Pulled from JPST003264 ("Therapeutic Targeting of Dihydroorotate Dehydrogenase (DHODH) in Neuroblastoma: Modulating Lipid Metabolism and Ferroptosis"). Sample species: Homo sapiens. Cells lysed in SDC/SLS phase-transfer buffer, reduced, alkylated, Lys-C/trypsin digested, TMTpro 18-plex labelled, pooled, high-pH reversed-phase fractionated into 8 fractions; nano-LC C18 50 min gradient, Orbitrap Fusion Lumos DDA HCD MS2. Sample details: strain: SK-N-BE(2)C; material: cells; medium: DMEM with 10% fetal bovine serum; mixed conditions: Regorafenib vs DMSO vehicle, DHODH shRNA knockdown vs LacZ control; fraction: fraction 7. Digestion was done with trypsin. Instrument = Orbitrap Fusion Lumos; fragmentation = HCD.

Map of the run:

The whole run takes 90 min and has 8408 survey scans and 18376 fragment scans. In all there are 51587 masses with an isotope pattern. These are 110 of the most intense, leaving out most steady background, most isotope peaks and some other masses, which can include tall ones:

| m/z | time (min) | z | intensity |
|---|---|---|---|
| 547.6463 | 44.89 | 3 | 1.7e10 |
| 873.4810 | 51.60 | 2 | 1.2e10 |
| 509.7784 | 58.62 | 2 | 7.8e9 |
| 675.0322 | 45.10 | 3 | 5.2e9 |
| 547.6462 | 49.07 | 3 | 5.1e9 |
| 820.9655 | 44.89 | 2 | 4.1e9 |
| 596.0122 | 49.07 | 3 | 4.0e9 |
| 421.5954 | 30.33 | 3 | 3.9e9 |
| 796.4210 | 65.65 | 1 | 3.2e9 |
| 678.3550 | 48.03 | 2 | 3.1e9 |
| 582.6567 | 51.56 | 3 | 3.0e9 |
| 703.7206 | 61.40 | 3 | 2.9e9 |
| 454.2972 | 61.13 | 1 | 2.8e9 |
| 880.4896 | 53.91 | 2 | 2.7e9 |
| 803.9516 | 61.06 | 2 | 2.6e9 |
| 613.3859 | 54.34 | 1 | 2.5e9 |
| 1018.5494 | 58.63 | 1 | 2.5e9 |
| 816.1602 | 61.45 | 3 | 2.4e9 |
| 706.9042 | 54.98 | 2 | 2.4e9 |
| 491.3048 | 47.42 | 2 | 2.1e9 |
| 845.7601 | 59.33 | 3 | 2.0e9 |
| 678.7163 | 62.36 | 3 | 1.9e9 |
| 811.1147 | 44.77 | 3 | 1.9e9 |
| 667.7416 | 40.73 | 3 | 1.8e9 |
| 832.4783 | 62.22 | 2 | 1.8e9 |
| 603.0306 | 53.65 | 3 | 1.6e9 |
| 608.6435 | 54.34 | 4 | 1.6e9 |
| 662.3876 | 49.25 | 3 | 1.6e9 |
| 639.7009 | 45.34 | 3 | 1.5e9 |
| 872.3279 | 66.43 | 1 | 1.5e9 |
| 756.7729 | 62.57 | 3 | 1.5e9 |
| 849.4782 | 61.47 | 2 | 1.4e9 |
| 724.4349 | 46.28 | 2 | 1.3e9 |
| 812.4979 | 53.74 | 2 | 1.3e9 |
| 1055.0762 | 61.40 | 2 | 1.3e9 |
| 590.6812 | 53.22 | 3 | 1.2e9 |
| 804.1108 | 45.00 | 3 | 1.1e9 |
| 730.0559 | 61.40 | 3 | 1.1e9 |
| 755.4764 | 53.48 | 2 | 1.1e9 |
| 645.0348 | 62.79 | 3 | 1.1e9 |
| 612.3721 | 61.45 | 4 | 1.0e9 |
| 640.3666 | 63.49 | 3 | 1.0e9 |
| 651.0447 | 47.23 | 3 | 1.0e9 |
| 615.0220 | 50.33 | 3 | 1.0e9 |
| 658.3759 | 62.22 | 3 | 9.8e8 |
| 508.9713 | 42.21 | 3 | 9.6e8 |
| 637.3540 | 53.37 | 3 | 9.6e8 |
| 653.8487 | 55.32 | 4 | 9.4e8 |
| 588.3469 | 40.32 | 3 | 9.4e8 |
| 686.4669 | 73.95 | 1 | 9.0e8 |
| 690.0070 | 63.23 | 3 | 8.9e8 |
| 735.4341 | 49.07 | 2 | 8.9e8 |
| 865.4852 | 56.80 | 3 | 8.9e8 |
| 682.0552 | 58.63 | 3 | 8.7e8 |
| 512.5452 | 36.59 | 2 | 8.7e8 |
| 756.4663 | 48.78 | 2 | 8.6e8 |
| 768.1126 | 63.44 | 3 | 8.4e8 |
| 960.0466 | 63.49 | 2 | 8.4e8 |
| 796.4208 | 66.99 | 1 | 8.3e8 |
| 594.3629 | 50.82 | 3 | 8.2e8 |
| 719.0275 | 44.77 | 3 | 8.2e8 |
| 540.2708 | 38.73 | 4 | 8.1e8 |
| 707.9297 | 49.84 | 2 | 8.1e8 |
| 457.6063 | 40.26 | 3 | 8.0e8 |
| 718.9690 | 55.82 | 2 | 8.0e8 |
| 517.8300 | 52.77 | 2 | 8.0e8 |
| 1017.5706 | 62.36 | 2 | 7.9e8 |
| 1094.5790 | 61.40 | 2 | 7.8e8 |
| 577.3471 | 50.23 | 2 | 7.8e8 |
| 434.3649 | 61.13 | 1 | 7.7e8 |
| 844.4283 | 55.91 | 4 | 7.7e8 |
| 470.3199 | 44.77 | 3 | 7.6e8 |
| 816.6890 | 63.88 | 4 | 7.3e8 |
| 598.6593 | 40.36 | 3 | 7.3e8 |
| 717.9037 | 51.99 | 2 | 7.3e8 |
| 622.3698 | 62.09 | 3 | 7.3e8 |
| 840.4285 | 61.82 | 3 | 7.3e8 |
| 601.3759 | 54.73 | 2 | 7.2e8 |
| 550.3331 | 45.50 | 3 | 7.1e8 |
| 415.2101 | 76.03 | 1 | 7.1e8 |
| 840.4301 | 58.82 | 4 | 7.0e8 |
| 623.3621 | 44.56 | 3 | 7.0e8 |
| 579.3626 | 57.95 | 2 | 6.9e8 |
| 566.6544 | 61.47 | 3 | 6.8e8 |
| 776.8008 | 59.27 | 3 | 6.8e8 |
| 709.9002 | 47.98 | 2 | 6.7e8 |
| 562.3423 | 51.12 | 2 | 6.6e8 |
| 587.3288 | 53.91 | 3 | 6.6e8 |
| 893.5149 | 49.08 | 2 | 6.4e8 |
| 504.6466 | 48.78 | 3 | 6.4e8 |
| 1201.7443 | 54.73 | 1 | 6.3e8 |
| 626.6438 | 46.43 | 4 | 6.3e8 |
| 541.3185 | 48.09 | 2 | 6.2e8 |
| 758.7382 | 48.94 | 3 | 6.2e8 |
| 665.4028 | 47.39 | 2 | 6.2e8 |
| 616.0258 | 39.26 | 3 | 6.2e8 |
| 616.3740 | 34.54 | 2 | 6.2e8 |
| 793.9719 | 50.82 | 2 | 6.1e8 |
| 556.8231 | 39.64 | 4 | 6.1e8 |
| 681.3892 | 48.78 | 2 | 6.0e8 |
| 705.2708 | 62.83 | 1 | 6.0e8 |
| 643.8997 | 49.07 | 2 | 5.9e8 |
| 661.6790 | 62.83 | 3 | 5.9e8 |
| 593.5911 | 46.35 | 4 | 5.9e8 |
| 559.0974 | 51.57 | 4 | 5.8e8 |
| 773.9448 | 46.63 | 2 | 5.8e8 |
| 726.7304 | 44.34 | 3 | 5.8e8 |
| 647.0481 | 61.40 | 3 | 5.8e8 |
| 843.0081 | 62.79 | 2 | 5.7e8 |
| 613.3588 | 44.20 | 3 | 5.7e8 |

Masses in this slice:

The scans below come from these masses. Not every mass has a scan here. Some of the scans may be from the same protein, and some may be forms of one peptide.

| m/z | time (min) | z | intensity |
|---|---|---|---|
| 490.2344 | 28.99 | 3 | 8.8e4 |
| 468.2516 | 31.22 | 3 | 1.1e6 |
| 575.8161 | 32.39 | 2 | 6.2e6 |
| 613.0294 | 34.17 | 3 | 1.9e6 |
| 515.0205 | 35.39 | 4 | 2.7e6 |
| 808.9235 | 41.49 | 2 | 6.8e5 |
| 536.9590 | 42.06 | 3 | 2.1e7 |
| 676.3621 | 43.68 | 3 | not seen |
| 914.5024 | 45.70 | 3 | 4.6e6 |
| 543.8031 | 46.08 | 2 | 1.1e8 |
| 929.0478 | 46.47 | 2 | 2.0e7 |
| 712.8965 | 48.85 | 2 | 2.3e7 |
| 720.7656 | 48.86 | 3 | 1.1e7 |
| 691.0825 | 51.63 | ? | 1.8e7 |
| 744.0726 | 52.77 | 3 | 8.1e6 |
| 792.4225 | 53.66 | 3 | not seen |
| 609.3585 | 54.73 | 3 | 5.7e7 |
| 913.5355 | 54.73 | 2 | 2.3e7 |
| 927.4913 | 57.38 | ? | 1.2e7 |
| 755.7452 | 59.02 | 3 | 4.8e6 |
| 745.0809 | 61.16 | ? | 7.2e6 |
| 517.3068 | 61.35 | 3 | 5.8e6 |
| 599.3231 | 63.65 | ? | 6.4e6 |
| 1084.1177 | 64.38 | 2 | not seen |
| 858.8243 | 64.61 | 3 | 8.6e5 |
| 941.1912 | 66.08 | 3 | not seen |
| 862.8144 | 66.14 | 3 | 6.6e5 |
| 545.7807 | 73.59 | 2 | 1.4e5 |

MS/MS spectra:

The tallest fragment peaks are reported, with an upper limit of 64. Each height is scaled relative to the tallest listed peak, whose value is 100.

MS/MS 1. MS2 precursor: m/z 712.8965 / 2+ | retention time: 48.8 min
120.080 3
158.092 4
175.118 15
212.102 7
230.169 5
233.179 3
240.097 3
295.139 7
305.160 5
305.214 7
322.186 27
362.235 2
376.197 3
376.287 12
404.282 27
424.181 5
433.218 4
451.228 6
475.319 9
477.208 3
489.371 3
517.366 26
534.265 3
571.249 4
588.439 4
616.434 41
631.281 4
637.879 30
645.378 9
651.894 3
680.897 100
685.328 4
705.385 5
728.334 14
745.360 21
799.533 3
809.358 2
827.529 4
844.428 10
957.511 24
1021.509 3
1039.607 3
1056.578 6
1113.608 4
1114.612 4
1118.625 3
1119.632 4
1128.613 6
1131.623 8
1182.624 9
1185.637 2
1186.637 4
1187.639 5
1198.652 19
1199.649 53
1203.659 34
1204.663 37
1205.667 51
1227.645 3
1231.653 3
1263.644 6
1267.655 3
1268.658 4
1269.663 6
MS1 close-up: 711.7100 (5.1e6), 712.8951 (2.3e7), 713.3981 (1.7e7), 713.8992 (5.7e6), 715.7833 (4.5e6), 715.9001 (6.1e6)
Peak labels: {"175.118": "y1", "322.186": "y2", "451.228": "y3", "809.358": "y6", "1021.509": "y8", "404.282": "b1", "517.366": "b2", "616.434": "b3", "827.529": "b5", "158.092": "y1-NH3", "305.160": "y2-NH3", "433.218": "y3-H2O", "534.265": "y4-CH4SO", "745.360": "y6-CH4SO", "844.428": "y7-CH4SO", "957.511": "y8-CH4SO", "1039.607": "b7-CH4SO", "376.287": "a1", "489.371": "a2", "588.439": "a3", "799.533": "a5", "680.897": "precursor-CH4SO²⁺", "120.080": "immonium F", "305.214": "cleaved tag"}
Potential peptides:
1. [+304.2071]-VIVPNM[+15.9949]EFR [high, 99%]
Source protein: Exportin-2 (CSE1L, P55060)

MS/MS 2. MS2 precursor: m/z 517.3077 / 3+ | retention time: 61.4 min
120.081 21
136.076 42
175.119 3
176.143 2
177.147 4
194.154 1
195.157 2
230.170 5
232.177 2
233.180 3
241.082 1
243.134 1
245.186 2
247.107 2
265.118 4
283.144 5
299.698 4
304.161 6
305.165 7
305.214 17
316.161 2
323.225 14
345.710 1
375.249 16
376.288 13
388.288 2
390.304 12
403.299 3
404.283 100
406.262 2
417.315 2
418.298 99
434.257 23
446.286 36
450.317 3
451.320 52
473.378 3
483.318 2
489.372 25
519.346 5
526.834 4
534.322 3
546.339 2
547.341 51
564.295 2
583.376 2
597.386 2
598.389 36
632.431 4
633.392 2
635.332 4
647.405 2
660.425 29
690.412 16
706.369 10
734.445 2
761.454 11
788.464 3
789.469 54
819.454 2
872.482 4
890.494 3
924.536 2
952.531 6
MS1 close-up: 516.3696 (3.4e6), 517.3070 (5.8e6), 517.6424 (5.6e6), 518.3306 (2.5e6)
Peak labels: {"451.320": "y1", "598.389": "y2", "299.698": "y2²⁺", "761.454": "y3", "890.494": "y4", "434.257": "b1", "547.341": "b2", "660.425": "b3", "789.469": "b4", "952.531": "b5", "872.482": "y4-H2O", "406.262": "a1", "519.346": "a2", "632.431": "a3", "924.536": "a5", "243.134": "int(IE)", "120.081": "immonium F", "136.076": "immonium Y", "305.214": "cleaved tag"}
Potential peptides:
1. [+304.2071]-ELIEYFK[+304.2071] [high, 99%]
Source protein: Translation initiation factor eIF2B subunit alpha (EIF2B1, Q14232)

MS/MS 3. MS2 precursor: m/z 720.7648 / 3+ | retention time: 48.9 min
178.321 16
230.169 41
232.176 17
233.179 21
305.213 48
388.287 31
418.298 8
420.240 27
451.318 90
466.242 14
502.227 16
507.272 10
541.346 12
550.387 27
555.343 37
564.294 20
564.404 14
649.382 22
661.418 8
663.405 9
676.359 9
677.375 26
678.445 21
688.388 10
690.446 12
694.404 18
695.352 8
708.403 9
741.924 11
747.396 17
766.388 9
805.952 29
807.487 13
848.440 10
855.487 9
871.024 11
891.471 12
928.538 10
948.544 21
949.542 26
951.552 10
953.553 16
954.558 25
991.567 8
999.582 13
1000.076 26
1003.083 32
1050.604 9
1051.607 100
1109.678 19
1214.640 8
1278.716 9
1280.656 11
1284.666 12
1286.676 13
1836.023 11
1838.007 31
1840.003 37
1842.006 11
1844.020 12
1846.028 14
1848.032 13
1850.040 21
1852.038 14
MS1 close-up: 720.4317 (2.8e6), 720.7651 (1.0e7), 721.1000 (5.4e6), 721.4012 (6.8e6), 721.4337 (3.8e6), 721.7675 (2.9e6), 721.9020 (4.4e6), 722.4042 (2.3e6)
Peak labels: {"451.318": "y1", "550.387": "y2", "678.445": "y3", "807.487": "y4", "954.558": "y5", "1051.607": "y6", "871.024": "y10²⁺", "420.240": "b1", "507.272": "b2", "564.294": "b3", "677.375": "b4", "1109.678": "b5", "555.343": "b5²⁺", "741.924": "b8²⁺", "805.952": "b9²⁺", "855.487": "b10²⁺", "661.418": "y3-NH3", "649.382": "a4", "502.227": "int(PFEQ)", "690.446": "int(SGLK[+304.2071])", "305.213": "cleaved tag"}
Potential peptides:
1. [+304.2071]-DSGLK[+304.2071]PFEQVK[+304.2071] [high, 99%]
Source protein: Long-chain-fatty-acid--CoA ligase 1 (ACSL1, P33121)

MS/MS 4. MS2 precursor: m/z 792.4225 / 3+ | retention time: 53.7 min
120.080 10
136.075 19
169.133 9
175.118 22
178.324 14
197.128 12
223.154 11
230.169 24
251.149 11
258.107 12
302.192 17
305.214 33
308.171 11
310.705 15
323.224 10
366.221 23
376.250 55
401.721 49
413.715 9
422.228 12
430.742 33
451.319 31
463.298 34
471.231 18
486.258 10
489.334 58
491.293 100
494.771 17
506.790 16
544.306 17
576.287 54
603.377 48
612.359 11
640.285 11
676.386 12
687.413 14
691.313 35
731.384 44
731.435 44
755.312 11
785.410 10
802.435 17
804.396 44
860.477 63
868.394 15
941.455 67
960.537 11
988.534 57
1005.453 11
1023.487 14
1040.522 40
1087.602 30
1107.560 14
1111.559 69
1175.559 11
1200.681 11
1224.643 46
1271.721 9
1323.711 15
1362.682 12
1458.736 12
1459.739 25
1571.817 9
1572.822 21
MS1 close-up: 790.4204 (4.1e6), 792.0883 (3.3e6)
Peak labels: {"175.118": "y1", "640.285": "y5", "755.312": "y6", "868.394": "y7", "1005.453": "y8", "1175.559": "y10", "376.250": "b1", "489.334": "b2", "603.377": "b3", "731.435": "b4", "860.477": "b5", "988.534": "b6", "1087.602": "b7", "1200.681": "b8", "1271.721": "b9", "576.287": "y5-CH4SO", "691.313": "y6-CH4SO", "804.396": "y7-CH4SO", "941.455": "y8-CH4SO", "1040.522": "y9-CH4SO", "1111.559": "y10-CH4SO", "1224.643": "y11-CH4SO", "1323.711": "y12-CH4SO", "960.537": "a6", "308.171": "int(AVH)", "120.080": "immonium F", "305.214": "cleaved tag"}
Potential peptides:
1. [+304.2071]-ALNQEQVIAVHIDNGFM[+15.9949]R [fairly high, 90%]
Source protein: GMP synthase [glutamine-hydrolyzing] (GMPS, P49915)
Likely also present: [+304.2071]-ERPDLPPIQYEPVLC[+57.0215]SR (3+, m/z 791.75): b3 687.413, y6 731.384, b4 802.435, y8 1023.487, y12 1458.736, y13 1571.817

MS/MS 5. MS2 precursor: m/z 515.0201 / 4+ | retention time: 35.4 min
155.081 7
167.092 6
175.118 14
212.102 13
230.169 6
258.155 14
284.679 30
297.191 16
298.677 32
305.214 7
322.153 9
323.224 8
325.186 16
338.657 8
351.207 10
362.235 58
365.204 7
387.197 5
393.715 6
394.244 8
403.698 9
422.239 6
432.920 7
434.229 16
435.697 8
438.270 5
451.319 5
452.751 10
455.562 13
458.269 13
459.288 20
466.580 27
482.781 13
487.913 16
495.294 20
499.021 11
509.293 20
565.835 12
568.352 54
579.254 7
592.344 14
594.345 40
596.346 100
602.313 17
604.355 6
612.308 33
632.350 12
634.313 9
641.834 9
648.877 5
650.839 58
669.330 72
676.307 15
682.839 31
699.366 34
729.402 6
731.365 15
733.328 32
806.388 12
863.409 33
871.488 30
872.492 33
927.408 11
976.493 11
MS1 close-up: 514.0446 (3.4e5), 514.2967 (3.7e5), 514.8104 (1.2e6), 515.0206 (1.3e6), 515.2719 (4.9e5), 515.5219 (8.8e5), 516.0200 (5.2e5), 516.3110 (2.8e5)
Peak labels: {"175.118": "y1", "322.153": "y2", "579.254": "y4", "676.307": "y5", "338.657": "y5²⁺", "733.328": "y6", "435.697": "y7²⁺", "927.408": "y8", "634.313": "y12²⁺", "682.839": "y13²⁺", "455.562": "y13³⁺", "731.365": "y14²⁺", "487.913": "y14³⁺", "362.235": "b1", "459.288": "b2", "596.346": "b3", "298.677": "b3²⁺", "452.751": "b7²⁺", "509.293": "b8²⁺", "565.835": "b9²⁺", "594.345": "b10²⁺", "258.155": "y2-CH4SO", "387.197": "y3-CH4SO", "612.308": "y5-CH4SO", "669.330": "y6-CH4SO", "806.388": "y7-CH4SO", "403.698": "y7-CH4SO²⁺", "863.409": "y8-CH4SO", "976.493": "y9-CH4SO", "602.313": "y12-CH4SO²⁺", "650.839": "y13-CH4SO²⁺", "699.366": "y14-CH4SO²⁺", "568.352": "a3", "499.021": "precursor-CH4SO⁴⁺", "155.081": "int(PG)", "212.102": "int(PGG)", "325.186": "int(PGGL)", "422.239": "int(PPGGL)", "438.270": "int(PGGLL)", "495.294": "int(PGGLLG)", "305.214": "cleaved tag"}
Potential peptides:
1. [+304.2071]-GPHPPGGLLGHGPQEM[+15.9949]R [high, 99%]
Source protein: pre-mRNA 3' end processing protein WDR33 (WDR33, Q9C0J8)

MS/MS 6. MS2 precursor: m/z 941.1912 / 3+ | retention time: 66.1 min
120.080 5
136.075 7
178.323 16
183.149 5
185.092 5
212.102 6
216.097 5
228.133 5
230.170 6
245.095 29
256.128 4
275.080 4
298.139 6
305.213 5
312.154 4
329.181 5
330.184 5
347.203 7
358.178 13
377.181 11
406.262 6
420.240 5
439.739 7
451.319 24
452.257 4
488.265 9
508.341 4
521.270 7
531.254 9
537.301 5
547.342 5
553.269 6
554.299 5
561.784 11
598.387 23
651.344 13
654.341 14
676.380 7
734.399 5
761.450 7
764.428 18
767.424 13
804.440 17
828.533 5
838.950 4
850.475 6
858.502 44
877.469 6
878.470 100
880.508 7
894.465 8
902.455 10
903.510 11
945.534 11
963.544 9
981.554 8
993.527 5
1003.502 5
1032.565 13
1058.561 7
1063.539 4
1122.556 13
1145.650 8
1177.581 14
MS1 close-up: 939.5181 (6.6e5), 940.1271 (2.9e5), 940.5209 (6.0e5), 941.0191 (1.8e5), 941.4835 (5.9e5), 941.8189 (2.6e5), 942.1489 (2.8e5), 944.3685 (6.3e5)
Peak labels: {"451.319": "y1", "598.387": "y2", "761.450": "y3", "858.502": "y4", "945.534": "y5", "1032.565": "y6", "1145.650": "y7", "406.262": "b1", "537.301": "b2", "651.344": "b3", "764.428": "b4", "878.470": "b5", "1122.556": "b7", "963.544": "y14-H2O²⁺", "1058.561": "b7-CH4SO", "850.475": "a5", "185.092": "int(SP)", "212.102": "int(NP)", "216.097": "int(TN)", "228.133": "int(NL)", "245.095": "int(PM[+15.9949])", "329.181": "int(LTN)", "358.178": "int(PM[+15.9949]I)", "120.080": "immonium F", "136.075": "immonium Y", "305.213": "cleaved tag"}
Potential peptides:
1. [+304.2071]-TMNLNPM[+15.9949]ILTNILSSPYFK[+304.2071] [fairly high, 90%]
Source protein: Pre-mRNA-splicing factor 38B (PRPF38B, Q5VTL8)

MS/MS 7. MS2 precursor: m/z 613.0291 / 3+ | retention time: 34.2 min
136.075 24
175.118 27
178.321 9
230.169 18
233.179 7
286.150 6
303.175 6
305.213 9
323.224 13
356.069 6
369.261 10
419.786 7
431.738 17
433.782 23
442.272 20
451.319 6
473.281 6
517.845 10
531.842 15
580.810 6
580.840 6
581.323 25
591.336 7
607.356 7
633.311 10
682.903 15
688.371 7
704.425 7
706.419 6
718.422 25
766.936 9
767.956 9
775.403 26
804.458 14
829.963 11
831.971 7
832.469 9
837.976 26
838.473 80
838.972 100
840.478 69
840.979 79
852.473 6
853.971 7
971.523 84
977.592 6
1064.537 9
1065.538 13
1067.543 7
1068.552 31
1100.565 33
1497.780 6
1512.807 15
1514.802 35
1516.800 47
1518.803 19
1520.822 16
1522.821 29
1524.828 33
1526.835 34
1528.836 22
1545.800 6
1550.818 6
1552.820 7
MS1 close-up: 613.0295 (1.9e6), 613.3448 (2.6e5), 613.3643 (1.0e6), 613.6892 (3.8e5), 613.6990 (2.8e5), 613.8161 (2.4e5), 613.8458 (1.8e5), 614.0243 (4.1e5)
Peak labels: {"175.118": "y1", "303.175": "y2", "473.281": "y4", "688.371": "y6", "775.403": "y7", "971.523": "y9", "1100.565": "y10", "369.261": "b1²⁺", "433.782": "b2²⁺", "531.842": "b4²⁺", "682.903": "b7²⁺", "718.422": "b8²⁺", "767.956": "b9²⁺", "286.150": "y2-NH3", "607.356": "precursor-NH3³⁺", "305.213": "cleaved tag"}
Potential peptides:
1. [+304.2071]-K[+304.2071]EPVSTNAVQR [high, 99%]
Source protein: Pseudouridylate synthase RPUSD4, mitochondrial (RPUSD4, Q96CM3)

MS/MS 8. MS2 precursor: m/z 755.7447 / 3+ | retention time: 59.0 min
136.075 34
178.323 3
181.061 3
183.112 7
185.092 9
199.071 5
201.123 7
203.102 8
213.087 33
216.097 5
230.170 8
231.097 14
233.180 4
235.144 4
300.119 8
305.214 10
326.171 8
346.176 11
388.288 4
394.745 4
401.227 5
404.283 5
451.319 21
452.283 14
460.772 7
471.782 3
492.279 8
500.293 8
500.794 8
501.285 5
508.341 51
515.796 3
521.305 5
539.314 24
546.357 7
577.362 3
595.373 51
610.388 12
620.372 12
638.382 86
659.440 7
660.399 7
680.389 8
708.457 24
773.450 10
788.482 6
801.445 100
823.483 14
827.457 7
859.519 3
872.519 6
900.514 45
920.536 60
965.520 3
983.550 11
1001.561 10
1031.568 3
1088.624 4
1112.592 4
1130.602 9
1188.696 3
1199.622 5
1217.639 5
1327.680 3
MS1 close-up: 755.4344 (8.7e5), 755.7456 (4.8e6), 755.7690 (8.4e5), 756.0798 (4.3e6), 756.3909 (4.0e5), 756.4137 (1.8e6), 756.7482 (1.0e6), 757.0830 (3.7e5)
Peak labels: {"451.319": "y1", "508.341": "y2", "595.373": "y3", "708.457": "y4", "823.483": "y5", "920.536": "y6", "460.772": "y6²⁺", "452.283": "b1", "539.314": "b2", "638.382": "b3", "801.445": "b4", "900.514": "b5", "1001.561": "b6", "1130.602": "b7", "1217.639": "b8", "577.362": "y3-H2O", "1031.568": "y7-NH3", "515.796": "y7-H2O²⁺", "521.305": "b2-H2O", "620.372": "b3-H2O", "983.550": "b6-H2O", "1112.592": "b7-H2O", "1199.622": "b8-H2O", "1327.680": "b9-H2O", "610.388": "a3", "773.450": "a4", "872.519": "a5", "183.112": "int(VT-H2O)", "185.092": "int(PD-CO)", "201.123": "int(VT)", "203.102": "int(TE-CO)", "213.087": "int(PD)", "216.097": "int(SQ)", "231.097": "int(TE)", "326.171": "int(PDL)", "136.075": "immonium Y", "305.214": "cleaved tag"}
Potential peptides:
1. [+304.2071]-FSVYVTESQPDLSGK[+304.2071] [high, 99%]
Source protein: Translation initiation factor eIF2B subunit alpha (EIF2B1, Q14232)

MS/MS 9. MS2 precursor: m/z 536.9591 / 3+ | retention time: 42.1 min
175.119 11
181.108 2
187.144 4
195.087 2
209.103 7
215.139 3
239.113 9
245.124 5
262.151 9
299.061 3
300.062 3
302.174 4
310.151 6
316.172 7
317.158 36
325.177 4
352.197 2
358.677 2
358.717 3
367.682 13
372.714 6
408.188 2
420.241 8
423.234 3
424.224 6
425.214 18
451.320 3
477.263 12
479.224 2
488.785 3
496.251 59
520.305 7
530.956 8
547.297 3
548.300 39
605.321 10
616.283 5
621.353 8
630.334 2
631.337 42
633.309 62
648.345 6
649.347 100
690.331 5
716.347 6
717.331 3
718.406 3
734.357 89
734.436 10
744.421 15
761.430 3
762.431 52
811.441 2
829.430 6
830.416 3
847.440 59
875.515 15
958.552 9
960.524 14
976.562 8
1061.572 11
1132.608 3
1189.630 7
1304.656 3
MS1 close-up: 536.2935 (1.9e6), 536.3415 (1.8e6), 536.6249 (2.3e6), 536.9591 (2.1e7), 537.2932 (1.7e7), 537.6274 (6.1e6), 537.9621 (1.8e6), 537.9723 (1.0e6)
Peak labels: {"175.119": "y1", "262.151": "y2", "425.214": "y3", "496.251": "y4", "633.309": "y5", "317.158": "y5²⁺", "734.357": "y6", "367.682": "y6²⁺", "847.440": "y7", "424.224": "y7²⁺", "960.524": "y8", "1061.572": "y9", "1132.608": "y10", "1189.630": "y11", "420.241": "b1", "477.263": "b2", "548.300": "b3", "649.347": "b4", "762.431": "b5", "875.515": "b6", "976.562": "b7", "245.124": "y2-NH3", "408.188": "y3-NH3", "479.224": "y4-NH3", "616.283": "y5-NH3", "716.347": "y6-H2O", "717.331": "y6-NH3", "358.677": "y6-H2O²⁺", "829.430": "y7-H2O", "830.416": "y7-NH3", "631.337": "b4-H2O", "744.421": "b5-H2O", "958.552": "b7-H2O", "520.305": "a3", "621.353": "a4", "734.436": "a5", "530.956": "precursor-H2O³⁺", "181.108": "int(HA-CO)", "187.144": "int(TI-CO)", "209.103": "int(HA)", "215.139": "int(TI)", "239.113": "int(TH)", "310.151": "int(THA)", "352.197": "int(LTH)", "423.234": "int(LTHA)"}
Potential peptides:
1. [+304.2071]-DGATILTHAYSR [high, 99%]
Source protein: Translation initiation factor eIF2B subunit alpha (EIF2B1, Q14232)

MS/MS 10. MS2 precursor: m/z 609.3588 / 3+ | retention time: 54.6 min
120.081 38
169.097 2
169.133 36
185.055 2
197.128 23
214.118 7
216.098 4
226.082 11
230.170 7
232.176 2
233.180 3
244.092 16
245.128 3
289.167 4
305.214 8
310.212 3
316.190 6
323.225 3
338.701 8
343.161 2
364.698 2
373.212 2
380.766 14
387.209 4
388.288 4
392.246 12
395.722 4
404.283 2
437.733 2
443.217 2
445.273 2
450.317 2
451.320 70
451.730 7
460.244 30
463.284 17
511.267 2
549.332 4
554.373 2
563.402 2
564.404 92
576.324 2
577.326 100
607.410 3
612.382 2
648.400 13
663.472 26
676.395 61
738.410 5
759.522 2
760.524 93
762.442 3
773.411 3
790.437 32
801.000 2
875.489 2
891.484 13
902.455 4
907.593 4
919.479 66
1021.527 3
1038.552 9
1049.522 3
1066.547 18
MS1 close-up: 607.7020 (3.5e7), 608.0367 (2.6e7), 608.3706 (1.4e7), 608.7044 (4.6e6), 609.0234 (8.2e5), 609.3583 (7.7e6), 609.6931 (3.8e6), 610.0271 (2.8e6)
Peak labels: {"451.320": "y1", "564.404": "y2", "663.472": "y3", "760.524": "y4", "380.766": "y4²⁺", "907.593": "y5", "392.246": "b1", "463.284": "b2", "577.326": "b3", "676.395": "b4", "790.437": "b5", "919.479": "b6", "1066.547": "b7", "445.273": "b2-H2O", "773.411": "b5-NH3", "902.455": "b6-NH3", "1049.522": "b7-NH3", "549.332": "a3", "648.400": "a4", "762.442": "a5", "891.484": "a6", "1038.552": "a7", "169.133": "int(PV-CO)", "197.128": "int(PV)", "214.118": "int(NV)", "216.098": "int(NE-CO)", "226.082": "int(NE-H2O)", "244.092": "int(NE)", "245.128": "int(FP)", "310.212": "int(PVL)", "343.161": "int(VNE)", "120.081": "immonium F", "305.214": "cleaved tag"}
Potential peptides:
1. [+304.2071]-SANVNEFPVLK[+304.2071] [high, 99%]
Source protein: Exportin-2 (CSE1L, P55060)

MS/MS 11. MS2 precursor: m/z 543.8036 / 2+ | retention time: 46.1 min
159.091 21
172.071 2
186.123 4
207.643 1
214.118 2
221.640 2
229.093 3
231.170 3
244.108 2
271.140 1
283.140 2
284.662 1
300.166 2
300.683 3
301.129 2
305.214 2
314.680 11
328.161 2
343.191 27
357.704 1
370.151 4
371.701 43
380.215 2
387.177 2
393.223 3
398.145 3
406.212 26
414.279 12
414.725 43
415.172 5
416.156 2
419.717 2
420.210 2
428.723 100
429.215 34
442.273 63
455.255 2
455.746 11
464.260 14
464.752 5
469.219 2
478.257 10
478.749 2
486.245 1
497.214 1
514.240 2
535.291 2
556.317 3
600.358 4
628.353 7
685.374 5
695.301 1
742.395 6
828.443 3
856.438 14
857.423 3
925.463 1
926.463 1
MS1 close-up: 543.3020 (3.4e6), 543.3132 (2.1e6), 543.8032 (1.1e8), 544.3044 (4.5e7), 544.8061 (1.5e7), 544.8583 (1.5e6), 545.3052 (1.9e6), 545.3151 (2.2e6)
Peak labels: {"231.170": "y2", "442.273": "b1", "628.353": "b2", "685.374": "b3", "742.395": "b4", "371.701": "b4²⁺", "856.438": "b5", "428.723": "b5²⁺", "478.257": "b6²⁺", "419.717": "b5-H2O²⁺", "420.210": "b5-NH3²⁺", "414.279": "a1", "600.358": "a2", "828.443": "a5", "535.291": "precursor-NH3²⁺", "172.071": "int(GN)", "186.123": "int(NV-CO)", "214.118": "int(NV)", "229.093": "int(GGN)", "244.108": "int(WG)", "271.140": "int(GNV)", "301.129": "int(WGG)", "328.161": "int(GGNV)", "415.172": "int(WGGN)", "159.091": "immonium W", "305.214": "cleaved tag"}
Potential peptides:
1. [+304.2071]-HWGGNVL [high, 98%]
Source protein: Large ribosomal subunit protein eL8 (RPL7A, P62424)

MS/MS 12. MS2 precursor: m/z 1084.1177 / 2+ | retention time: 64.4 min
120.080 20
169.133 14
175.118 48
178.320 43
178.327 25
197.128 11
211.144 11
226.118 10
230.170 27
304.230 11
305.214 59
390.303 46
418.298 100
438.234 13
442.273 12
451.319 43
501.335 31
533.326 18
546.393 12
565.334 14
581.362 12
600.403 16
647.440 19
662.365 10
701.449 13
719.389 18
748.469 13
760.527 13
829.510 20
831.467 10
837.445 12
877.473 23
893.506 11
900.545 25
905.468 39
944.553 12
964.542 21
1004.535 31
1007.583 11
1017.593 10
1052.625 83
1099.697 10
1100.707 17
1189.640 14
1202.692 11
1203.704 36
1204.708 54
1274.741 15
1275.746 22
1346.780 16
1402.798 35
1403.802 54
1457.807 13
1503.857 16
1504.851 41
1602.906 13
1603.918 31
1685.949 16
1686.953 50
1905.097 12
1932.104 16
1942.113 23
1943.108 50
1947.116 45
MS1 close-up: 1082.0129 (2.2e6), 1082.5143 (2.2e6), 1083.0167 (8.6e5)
Peak labels: {"175.118": "y1", "748.469": "y6", "1007.583": "y9", "1203.704": "y11", "1274.741": "y12", "1402.798": "y14", "1503.857": "y15", "1602.906": "y16", "418.298": "b1", "565.334": "b2", "893.506": "b6", "964.542": "b7", "1685.949": "y17-CH4SO", "501.335": "b2-CH4SO", "600.403": "b3-CH4SO", "701.449": "b4-CH4SO", "829.510": "b6-CH4SO", "900.545": "b7-CH4SO", "390.303": "a1", "120.080": "immonium F", "305.214": "cleaved tag", "1275.746": "y12+i", "1403.802": "y14+i"}
Potential peptides:
1. [+304.2071]-LM[+15.9949]VTGAAPVSATVLTFLR [fairly high, 90%]
Source protein: Long-chain-fatty-acid--CoA ligase 1 (ACSL1, P33121)

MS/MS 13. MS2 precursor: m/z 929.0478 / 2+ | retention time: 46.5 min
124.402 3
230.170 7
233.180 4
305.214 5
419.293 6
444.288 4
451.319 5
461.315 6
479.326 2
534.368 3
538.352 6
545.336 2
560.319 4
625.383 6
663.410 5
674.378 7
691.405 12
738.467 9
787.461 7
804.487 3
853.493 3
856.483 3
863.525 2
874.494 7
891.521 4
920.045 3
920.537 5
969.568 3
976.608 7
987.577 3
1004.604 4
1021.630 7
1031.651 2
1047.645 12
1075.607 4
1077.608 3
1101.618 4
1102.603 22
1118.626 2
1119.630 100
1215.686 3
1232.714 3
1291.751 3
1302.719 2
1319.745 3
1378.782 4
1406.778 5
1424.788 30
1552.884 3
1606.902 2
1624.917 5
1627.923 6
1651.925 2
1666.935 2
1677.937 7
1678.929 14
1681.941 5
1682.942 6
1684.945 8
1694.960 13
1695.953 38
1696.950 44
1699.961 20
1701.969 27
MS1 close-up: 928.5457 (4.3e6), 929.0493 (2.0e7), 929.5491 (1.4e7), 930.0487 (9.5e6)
Peak labels: {"451.319": "y1", "538.352": "y2", "625.383": "y3", "738.467": "y4", "853.493": "y5", "461.315": "b1", "691.405": "b3", "804.487": "b4", "891.521": "b5", "1004.604": "b6", "1119.630": "b7", "560.319": "b7²⁺", "1232.714": "b8", "1319.745": "b9", "1406.778": "b10", "1378.782": "y10-H2O", "545.336": "b2-NH3", "674.378": "b3-NH3", "787.461": "b4-NH3", "874.494": "b5-NH3", "987.577": "b6-NH3", "1101.618": "b7-H2O", "1102.603": "b7-NH3", "1215.686": "b8-NH3", "1302.719": "b9-NH3", "534.368": "a2", "663.410": "a3", "863.525": "a5", "976.608": "a6", "1291.751": "a9", "920.045": "precursor-H2O²⁺", "920.537": "precursor-NH3²⁺", "305.214": "cleaved tag"}
Potential peptides:
1. [+304.2071]-RTELSIDISSK[+304.2071] [high, 99%]
Source protein: Septin-9 (SEPTIN9, Q9UHD8)

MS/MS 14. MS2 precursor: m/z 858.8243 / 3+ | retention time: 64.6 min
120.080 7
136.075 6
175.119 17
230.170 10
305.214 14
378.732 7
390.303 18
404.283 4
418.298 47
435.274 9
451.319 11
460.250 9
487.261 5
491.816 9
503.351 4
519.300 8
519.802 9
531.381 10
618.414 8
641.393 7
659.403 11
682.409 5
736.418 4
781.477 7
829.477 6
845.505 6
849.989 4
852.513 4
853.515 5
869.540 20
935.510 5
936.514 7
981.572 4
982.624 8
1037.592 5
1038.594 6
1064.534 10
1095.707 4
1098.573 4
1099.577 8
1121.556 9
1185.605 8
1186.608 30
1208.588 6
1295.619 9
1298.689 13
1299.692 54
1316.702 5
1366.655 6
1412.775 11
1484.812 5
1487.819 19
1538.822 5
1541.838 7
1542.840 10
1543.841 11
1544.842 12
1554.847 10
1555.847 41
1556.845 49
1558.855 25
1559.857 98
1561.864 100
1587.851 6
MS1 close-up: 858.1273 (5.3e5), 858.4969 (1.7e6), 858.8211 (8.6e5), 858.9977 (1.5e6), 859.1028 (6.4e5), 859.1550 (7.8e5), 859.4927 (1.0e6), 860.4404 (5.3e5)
Peak labels: {"175.119": "y1", "460.250": "y4", "1064.534": "y10", "1121.556": "y11", "1208.588": "y12", "1295.619": "y13", "1366.655": "y14", "418.298": "b1", "659.403": "b4", "869.540": "b6", "982.624": "b7", "1095.707": "b8", "641.393": "b4-H2O", "390.303": "a1", "120.080": "immonium F", "305.214": "cleaved tag"}
Potential peptides:
1. [+304.2071]-LPGSPLILIASSGPSSSVFPTSR [fairly high, 90%]
Source protein: KAT8 regulatory NSL complex subunit 3 (KANSL3, Q9P2N6)

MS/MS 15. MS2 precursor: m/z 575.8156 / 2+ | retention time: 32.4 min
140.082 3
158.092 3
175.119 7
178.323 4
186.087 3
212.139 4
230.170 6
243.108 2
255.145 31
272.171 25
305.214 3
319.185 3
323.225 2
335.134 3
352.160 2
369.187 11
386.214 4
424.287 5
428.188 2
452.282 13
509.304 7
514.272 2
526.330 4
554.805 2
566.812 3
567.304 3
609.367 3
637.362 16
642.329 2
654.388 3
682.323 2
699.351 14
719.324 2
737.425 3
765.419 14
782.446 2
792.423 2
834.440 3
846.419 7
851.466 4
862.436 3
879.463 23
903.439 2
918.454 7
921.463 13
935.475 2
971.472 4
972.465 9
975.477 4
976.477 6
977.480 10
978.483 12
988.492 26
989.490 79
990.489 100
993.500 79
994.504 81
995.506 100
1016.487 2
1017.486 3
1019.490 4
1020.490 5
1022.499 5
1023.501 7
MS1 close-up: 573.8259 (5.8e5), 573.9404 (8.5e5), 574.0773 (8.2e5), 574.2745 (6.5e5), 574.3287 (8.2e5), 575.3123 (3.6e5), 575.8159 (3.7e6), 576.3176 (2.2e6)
Peak labels: {"175.119": "y1", "272.171": "y2", "386.214": "y3", "514.272": "y4", "642.329": "y5", "699.351": "y6", "452.282": "b1", "509.304": "b2", "637.362": "b3", "765.419": "b4", "879.463": "b5", "158.092": "y1-NH3", "255.145": "y2-NH3", "369.187": "y3-NH3", "682.323": "y6-NH3", "862.436": "b5-NH3", "424.287": "a1", "609.367": "a3", "737.425": "a4", "851.466": "a5", "566.812": "precursor-H2O²⁺", "567.304": "precursor-NH3²⁺", "428.188": "int(GQQN)", "305.214": "cleaved tag"}
Potential peptides:
1. [+304.2071]-FGQQNPR [high, 99%]
Source protein: Zinc finger CCCH domain-containing protein 15 (ZC3H15, Q8WU90)

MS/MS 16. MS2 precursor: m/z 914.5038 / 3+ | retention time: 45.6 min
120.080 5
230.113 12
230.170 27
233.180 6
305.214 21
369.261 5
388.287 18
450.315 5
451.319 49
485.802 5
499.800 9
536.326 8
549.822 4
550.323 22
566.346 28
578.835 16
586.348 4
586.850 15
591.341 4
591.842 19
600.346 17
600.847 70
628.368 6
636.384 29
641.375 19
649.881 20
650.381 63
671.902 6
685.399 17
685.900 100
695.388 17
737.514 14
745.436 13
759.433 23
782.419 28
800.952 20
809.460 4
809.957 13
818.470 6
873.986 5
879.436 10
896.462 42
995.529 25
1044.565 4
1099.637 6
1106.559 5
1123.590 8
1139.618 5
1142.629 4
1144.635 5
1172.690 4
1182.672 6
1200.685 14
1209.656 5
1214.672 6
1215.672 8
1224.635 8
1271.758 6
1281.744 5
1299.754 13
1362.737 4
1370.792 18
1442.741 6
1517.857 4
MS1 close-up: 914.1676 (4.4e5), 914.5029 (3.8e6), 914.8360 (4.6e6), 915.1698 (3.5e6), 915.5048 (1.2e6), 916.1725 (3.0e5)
Peak labels: {"451.319": "y1", "566.346": "y2", "695.388": "y3", "782.419": "y4", "896.462": "y5", "995.529": "y6", "1123.590": "y7", "1224.635": "y8", "1442.741": "y10", "737.514": "b1", "369.261": "b1²⁺", "499.800": "b3²⁺", "1099.637": "b4", "550.323": "b4²⁺", "1200.685": "b5", "600.847": "b5²⁺", "1299.754": "b6", "650.381": "b6²⁺", "1370.792": "b7", "685.900": "b7²⁺", "1517.857": "b8", "759.433": "b8²⁺", "809.957": "b9²⁺", "873.986": "b10²⁺", "879.436": "y5-NH3", "1106.559": "y7-NH3", "1182.672": "b5-H2O", "591.842": "b5-H2O²⁺", "1281.744": "b6-H2O", "641.375": "b6-H2O²⁺", "800.952": "b9-H2O²⁺", "1172.690": "a5", "1271.758": "a6", "230.113": "int(TQ)", "120.080": "immonium F", "305.214": "cleaved tag"}
Potential peptides:
1. [+304.2071]-K[+304.2071]TC[+57.0215]TTVAFTQVNSEDK[+304.2071] [high, 99%]
Source protein: Large ribosomal subunit protein eL8 (RPL7A, P62424)

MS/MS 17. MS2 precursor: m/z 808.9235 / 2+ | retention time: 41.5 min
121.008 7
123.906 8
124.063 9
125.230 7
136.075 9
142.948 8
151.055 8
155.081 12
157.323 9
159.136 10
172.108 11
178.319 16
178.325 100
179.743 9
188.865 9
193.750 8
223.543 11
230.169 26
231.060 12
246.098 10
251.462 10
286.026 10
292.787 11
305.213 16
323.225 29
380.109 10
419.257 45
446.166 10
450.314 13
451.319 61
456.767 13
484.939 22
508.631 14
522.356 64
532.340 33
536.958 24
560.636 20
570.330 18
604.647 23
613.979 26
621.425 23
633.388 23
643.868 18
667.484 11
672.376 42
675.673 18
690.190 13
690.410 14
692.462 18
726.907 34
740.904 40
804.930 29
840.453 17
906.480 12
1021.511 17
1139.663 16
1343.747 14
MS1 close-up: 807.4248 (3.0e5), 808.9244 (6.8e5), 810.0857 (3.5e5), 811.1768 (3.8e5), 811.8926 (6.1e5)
Peak labels: nothing assigned
Potential peptides: no reliable match

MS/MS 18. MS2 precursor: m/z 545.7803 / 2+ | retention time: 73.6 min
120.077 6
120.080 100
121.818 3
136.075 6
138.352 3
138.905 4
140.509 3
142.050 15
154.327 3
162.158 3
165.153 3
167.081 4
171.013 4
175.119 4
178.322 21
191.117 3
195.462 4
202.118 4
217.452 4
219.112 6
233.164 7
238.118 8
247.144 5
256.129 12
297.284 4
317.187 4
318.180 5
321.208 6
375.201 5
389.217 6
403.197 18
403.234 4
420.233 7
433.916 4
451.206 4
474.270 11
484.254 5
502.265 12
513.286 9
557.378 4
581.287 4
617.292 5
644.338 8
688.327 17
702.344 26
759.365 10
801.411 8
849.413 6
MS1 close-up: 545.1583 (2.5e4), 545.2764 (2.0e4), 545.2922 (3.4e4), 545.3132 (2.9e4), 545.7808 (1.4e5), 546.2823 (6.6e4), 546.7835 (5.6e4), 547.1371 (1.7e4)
Peak labels: nothing assigned
Potential peptides: no confident match

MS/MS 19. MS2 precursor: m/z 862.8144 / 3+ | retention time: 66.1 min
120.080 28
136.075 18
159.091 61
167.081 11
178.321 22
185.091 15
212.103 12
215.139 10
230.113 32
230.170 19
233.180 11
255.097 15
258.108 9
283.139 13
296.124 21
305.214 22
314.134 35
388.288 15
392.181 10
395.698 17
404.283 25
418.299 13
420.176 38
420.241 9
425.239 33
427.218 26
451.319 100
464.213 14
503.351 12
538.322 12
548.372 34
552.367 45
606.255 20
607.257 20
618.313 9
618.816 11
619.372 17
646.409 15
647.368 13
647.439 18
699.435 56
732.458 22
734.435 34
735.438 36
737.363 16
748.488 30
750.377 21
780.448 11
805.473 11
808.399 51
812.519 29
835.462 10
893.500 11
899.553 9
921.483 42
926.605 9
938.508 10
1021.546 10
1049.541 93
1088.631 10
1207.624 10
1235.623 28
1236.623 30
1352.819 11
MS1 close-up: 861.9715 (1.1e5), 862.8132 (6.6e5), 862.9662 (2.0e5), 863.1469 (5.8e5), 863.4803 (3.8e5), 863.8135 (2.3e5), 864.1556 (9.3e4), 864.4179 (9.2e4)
Peak labels: {"451.319": "y1", "552.367": "y2", "699.435": "y3", "812.519": "y4", "420.241": "b1", "737.363": "b4", "808.399": "b5", "921.483": "b6", "1049.541": "b7", "1235.623": "b8", "619.372": "y8-NH3²⁺", "1021.546": "a7", "1207.624": "a8", "296.124": "int(PSE-H2O)", "314.134": "int(PSE)", "427.218": "int(PSEL)", "120.080": "immonium F", "159.091": "immonium W", "305.214": "cleaved tag", "1236.623": "b8+i"}
Potential peptides:
1. [+304.2071]-DESTALQWPSELLIFTK[+304.2071] [high, 99%]
Source protein: G patch domain-containing protein 8 (GPATCH8, Q9UKJ3)

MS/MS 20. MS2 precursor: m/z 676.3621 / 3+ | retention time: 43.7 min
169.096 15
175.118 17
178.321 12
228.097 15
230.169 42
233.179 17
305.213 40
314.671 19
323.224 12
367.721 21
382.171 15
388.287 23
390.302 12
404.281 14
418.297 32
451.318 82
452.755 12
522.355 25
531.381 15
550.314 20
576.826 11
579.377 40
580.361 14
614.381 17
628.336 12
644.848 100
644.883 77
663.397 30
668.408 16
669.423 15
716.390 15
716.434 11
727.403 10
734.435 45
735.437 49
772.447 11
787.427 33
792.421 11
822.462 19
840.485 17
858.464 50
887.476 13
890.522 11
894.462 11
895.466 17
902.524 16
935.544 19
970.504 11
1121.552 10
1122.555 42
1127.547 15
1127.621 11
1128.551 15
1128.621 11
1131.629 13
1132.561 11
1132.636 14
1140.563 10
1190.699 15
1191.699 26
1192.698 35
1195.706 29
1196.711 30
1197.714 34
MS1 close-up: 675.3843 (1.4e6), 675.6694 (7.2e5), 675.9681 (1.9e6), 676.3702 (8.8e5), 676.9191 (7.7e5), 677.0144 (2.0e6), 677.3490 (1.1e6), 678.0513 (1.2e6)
Peak labels: {"451.318": "y1", "522.355": "y2", "579.377": "y3", "716.434": "y4", "404.281": "b1", "792.421": "b4", "614.381": "b3-H2O", "305.213": "cleaved tag"}
Potential peptides:
1. [+304.2071]-VVEC[+57.0215]VM[+15.9949]LC[+57.0215]HGAK[+304.2071] [fairly high, 90%]
Source protein: Long-chain-fatty-acid--CoA ligase 1 (ACSL1, P33121)
Likely also present: [+304.2071]-YTFAAHM[+15.9949]DGTYK[+304.2071] (3+, m/z 677.01): b3 716.390, y4 772.447, b4 787.427, b5 858.464, y5 887.476

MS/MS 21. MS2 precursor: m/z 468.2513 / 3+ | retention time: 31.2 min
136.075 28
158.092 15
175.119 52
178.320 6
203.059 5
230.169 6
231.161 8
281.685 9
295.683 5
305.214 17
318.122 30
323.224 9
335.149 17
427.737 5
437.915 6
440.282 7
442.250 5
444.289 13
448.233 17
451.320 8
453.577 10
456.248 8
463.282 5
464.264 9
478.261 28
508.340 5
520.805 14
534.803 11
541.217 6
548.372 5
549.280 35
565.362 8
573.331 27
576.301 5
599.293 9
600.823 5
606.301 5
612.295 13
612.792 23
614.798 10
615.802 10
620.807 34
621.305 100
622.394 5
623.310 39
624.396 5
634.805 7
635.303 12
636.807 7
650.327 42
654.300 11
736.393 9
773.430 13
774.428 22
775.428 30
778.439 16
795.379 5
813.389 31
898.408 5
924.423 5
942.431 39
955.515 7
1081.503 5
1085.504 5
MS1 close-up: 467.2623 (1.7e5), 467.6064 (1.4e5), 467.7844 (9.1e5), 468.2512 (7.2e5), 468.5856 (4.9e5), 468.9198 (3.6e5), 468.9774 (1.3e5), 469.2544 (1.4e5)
Peak labels: {"175.119": "y1", "335.149": "y2", "448.233": "y3", "549.280": "y4", "650.327": "y5", "813.389": "y6", "942.431": "y7", "231.161": "b1²⁺", "295.683": "b2²⁺", "427.737": "b4²⁺", "955.515": "b5", "478.261": "b5²⁺", "534.803": "b6²⁺", "158.092": "y1-NH3", "318.122": "y2-NH3", "795.379": "y6-H2O", "924.423": "y7-H2O", "573.331": "b2-NH3", "736.393": "b3-NH3", "606.301": "b7-NH3²⁺", "136.075": "immonium Y", "305.214": "cleaved tag"}
Potential peptides:
1. [+304.2071]-REYTTIC[+57.0215]R [high, 99%]
Source protein: Interferon-inducible double-stranded RNA-dependent protein kinase activator A (PRKRA, O75569)

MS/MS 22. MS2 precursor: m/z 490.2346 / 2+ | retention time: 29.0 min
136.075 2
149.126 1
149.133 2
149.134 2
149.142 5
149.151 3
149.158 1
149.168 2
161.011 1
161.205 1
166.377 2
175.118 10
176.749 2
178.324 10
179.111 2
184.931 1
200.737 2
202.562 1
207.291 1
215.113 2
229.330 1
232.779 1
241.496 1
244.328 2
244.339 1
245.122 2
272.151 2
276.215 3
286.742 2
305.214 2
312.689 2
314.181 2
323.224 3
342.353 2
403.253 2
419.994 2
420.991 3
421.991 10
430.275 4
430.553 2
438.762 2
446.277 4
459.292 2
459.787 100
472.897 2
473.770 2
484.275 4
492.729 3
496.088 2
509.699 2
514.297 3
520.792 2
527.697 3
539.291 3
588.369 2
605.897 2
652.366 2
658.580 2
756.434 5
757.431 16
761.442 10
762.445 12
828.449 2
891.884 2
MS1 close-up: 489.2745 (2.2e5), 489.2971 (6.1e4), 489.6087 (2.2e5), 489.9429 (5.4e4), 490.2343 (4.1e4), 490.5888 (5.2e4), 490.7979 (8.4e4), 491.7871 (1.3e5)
Peak labels: nothing assigned
Potential peptides: no peptide assigned

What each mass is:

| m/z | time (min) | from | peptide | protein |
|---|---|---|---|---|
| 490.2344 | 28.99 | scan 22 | unassigned | - |
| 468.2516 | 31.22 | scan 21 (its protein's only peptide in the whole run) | [+304.2071]-REYTTIC[+57.0215]R | PRKRA (rests on one peptide) |
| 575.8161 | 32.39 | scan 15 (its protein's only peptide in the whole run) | [+304.2071]-FGQQNPR | ZC3H15 (rests on one peptide) |
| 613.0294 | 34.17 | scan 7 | [+304.2071]-K[+304.2071]EPVSTNAVQR | RPUSD4 |
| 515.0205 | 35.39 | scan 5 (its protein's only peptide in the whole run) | [+304.2071]-GPHPPGGLLGHGPQEM[+15.9949]R | WDR33 (rests on one peptide) |
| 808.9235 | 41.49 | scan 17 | unassigned | - |
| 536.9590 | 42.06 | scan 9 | [+304.2071]-DGATILTHAYSR | EIF2B1 |
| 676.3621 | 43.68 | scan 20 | [+304.2071]-VVEC[+57.0215]VM[+15.9949]LC[+57.0215]HGAK[+304.2071] | ACSL1 |
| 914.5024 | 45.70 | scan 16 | [+304.2071]-K[+304.2071]TC[+57.0215]TTVAFTQVNSEDK[+304.2071] | RPL7A |
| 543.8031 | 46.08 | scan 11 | [+304.2071]-HWGGNVL | RPL7A |
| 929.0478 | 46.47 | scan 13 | [+304.2071]-RTELSIDISSK[+304.2071] | SEPTIN9 |
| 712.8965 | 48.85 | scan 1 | [+304.2071]-VIVPNM[+15.9949]EFR | CSE1L |
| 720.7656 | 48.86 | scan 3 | [+304.2071]-DSGLK[+304.2071]PFEQVK[+304.2071] | ACSL1 |
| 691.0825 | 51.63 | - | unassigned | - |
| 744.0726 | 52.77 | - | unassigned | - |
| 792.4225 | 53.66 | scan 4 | [+304.2071]-ALNQEQVIAVHIDNGFM[+15.9949]R | GMPS |
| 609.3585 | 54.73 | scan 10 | [+304.2071]-SANVNEFPVLK[+304.2071] | CSE1L |
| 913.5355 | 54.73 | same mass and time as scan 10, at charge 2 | [+304.2071]-SANVNEFPVLK[+304.2071] | CSE1L |
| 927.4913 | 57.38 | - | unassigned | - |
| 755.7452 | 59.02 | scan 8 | [+304.2071]-FSVYVTESQPDLSGK[+304.2071] | EIF2B1 |
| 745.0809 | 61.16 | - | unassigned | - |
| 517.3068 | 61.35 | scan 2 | [+304.2071]-ELIEYFK[+304.2071] | EIF2B1 |
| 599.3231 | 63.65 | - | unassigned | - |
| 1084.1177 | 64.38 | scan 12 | [+304.2071]-LM[+15.9949]VTGAAPVSATVLTFLR | ACSL1 |
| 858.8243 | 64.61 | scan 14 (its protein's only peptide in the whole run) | [+304.2071]-LPGSPLILIASSGPSSSVFPTSR | KANSL3 (rests on one peptide) |
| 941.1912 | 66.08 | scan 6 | [+304.2071]-TMNLNPM[+15.9949]ILTNILSSPYFK[+304.2071] | PRPF38B |
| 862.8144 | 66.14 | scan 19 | [+304.2071]-DESTALQWPSELLIFTK[+304.2071] | GPATCH8 |
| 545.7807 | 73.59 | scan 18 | unassigned | - |

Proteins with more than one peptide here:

- Scans 1 and 10: 2 peptides of Exportin-2 (CSE1L, P55060). These scans cover residues 347-355 and 471-481 of its 971 residues.
- Scans 2, 8 and 9: 3 peptides of Translation initiation factor eIF2B subunit alpha (EIF2B1, Q14232). These scans cover residues 5-11, 121-132 and 148-162 of its 305 residues.
- Scans 3, 12 and 20: 3 peptides of Long-chain-fatty-acid--CoA ligase 1 (ACSL1, P33121). These scans cover residues 329-340, 430-447 and 644-654 of its 698 residues.
- Scans 11 and 16: 2 peptides of Large ribosomal subunit protein eL8 (RPL7A, P62424). These scans cover residues 197-212 and 236-242 of its 266 residues.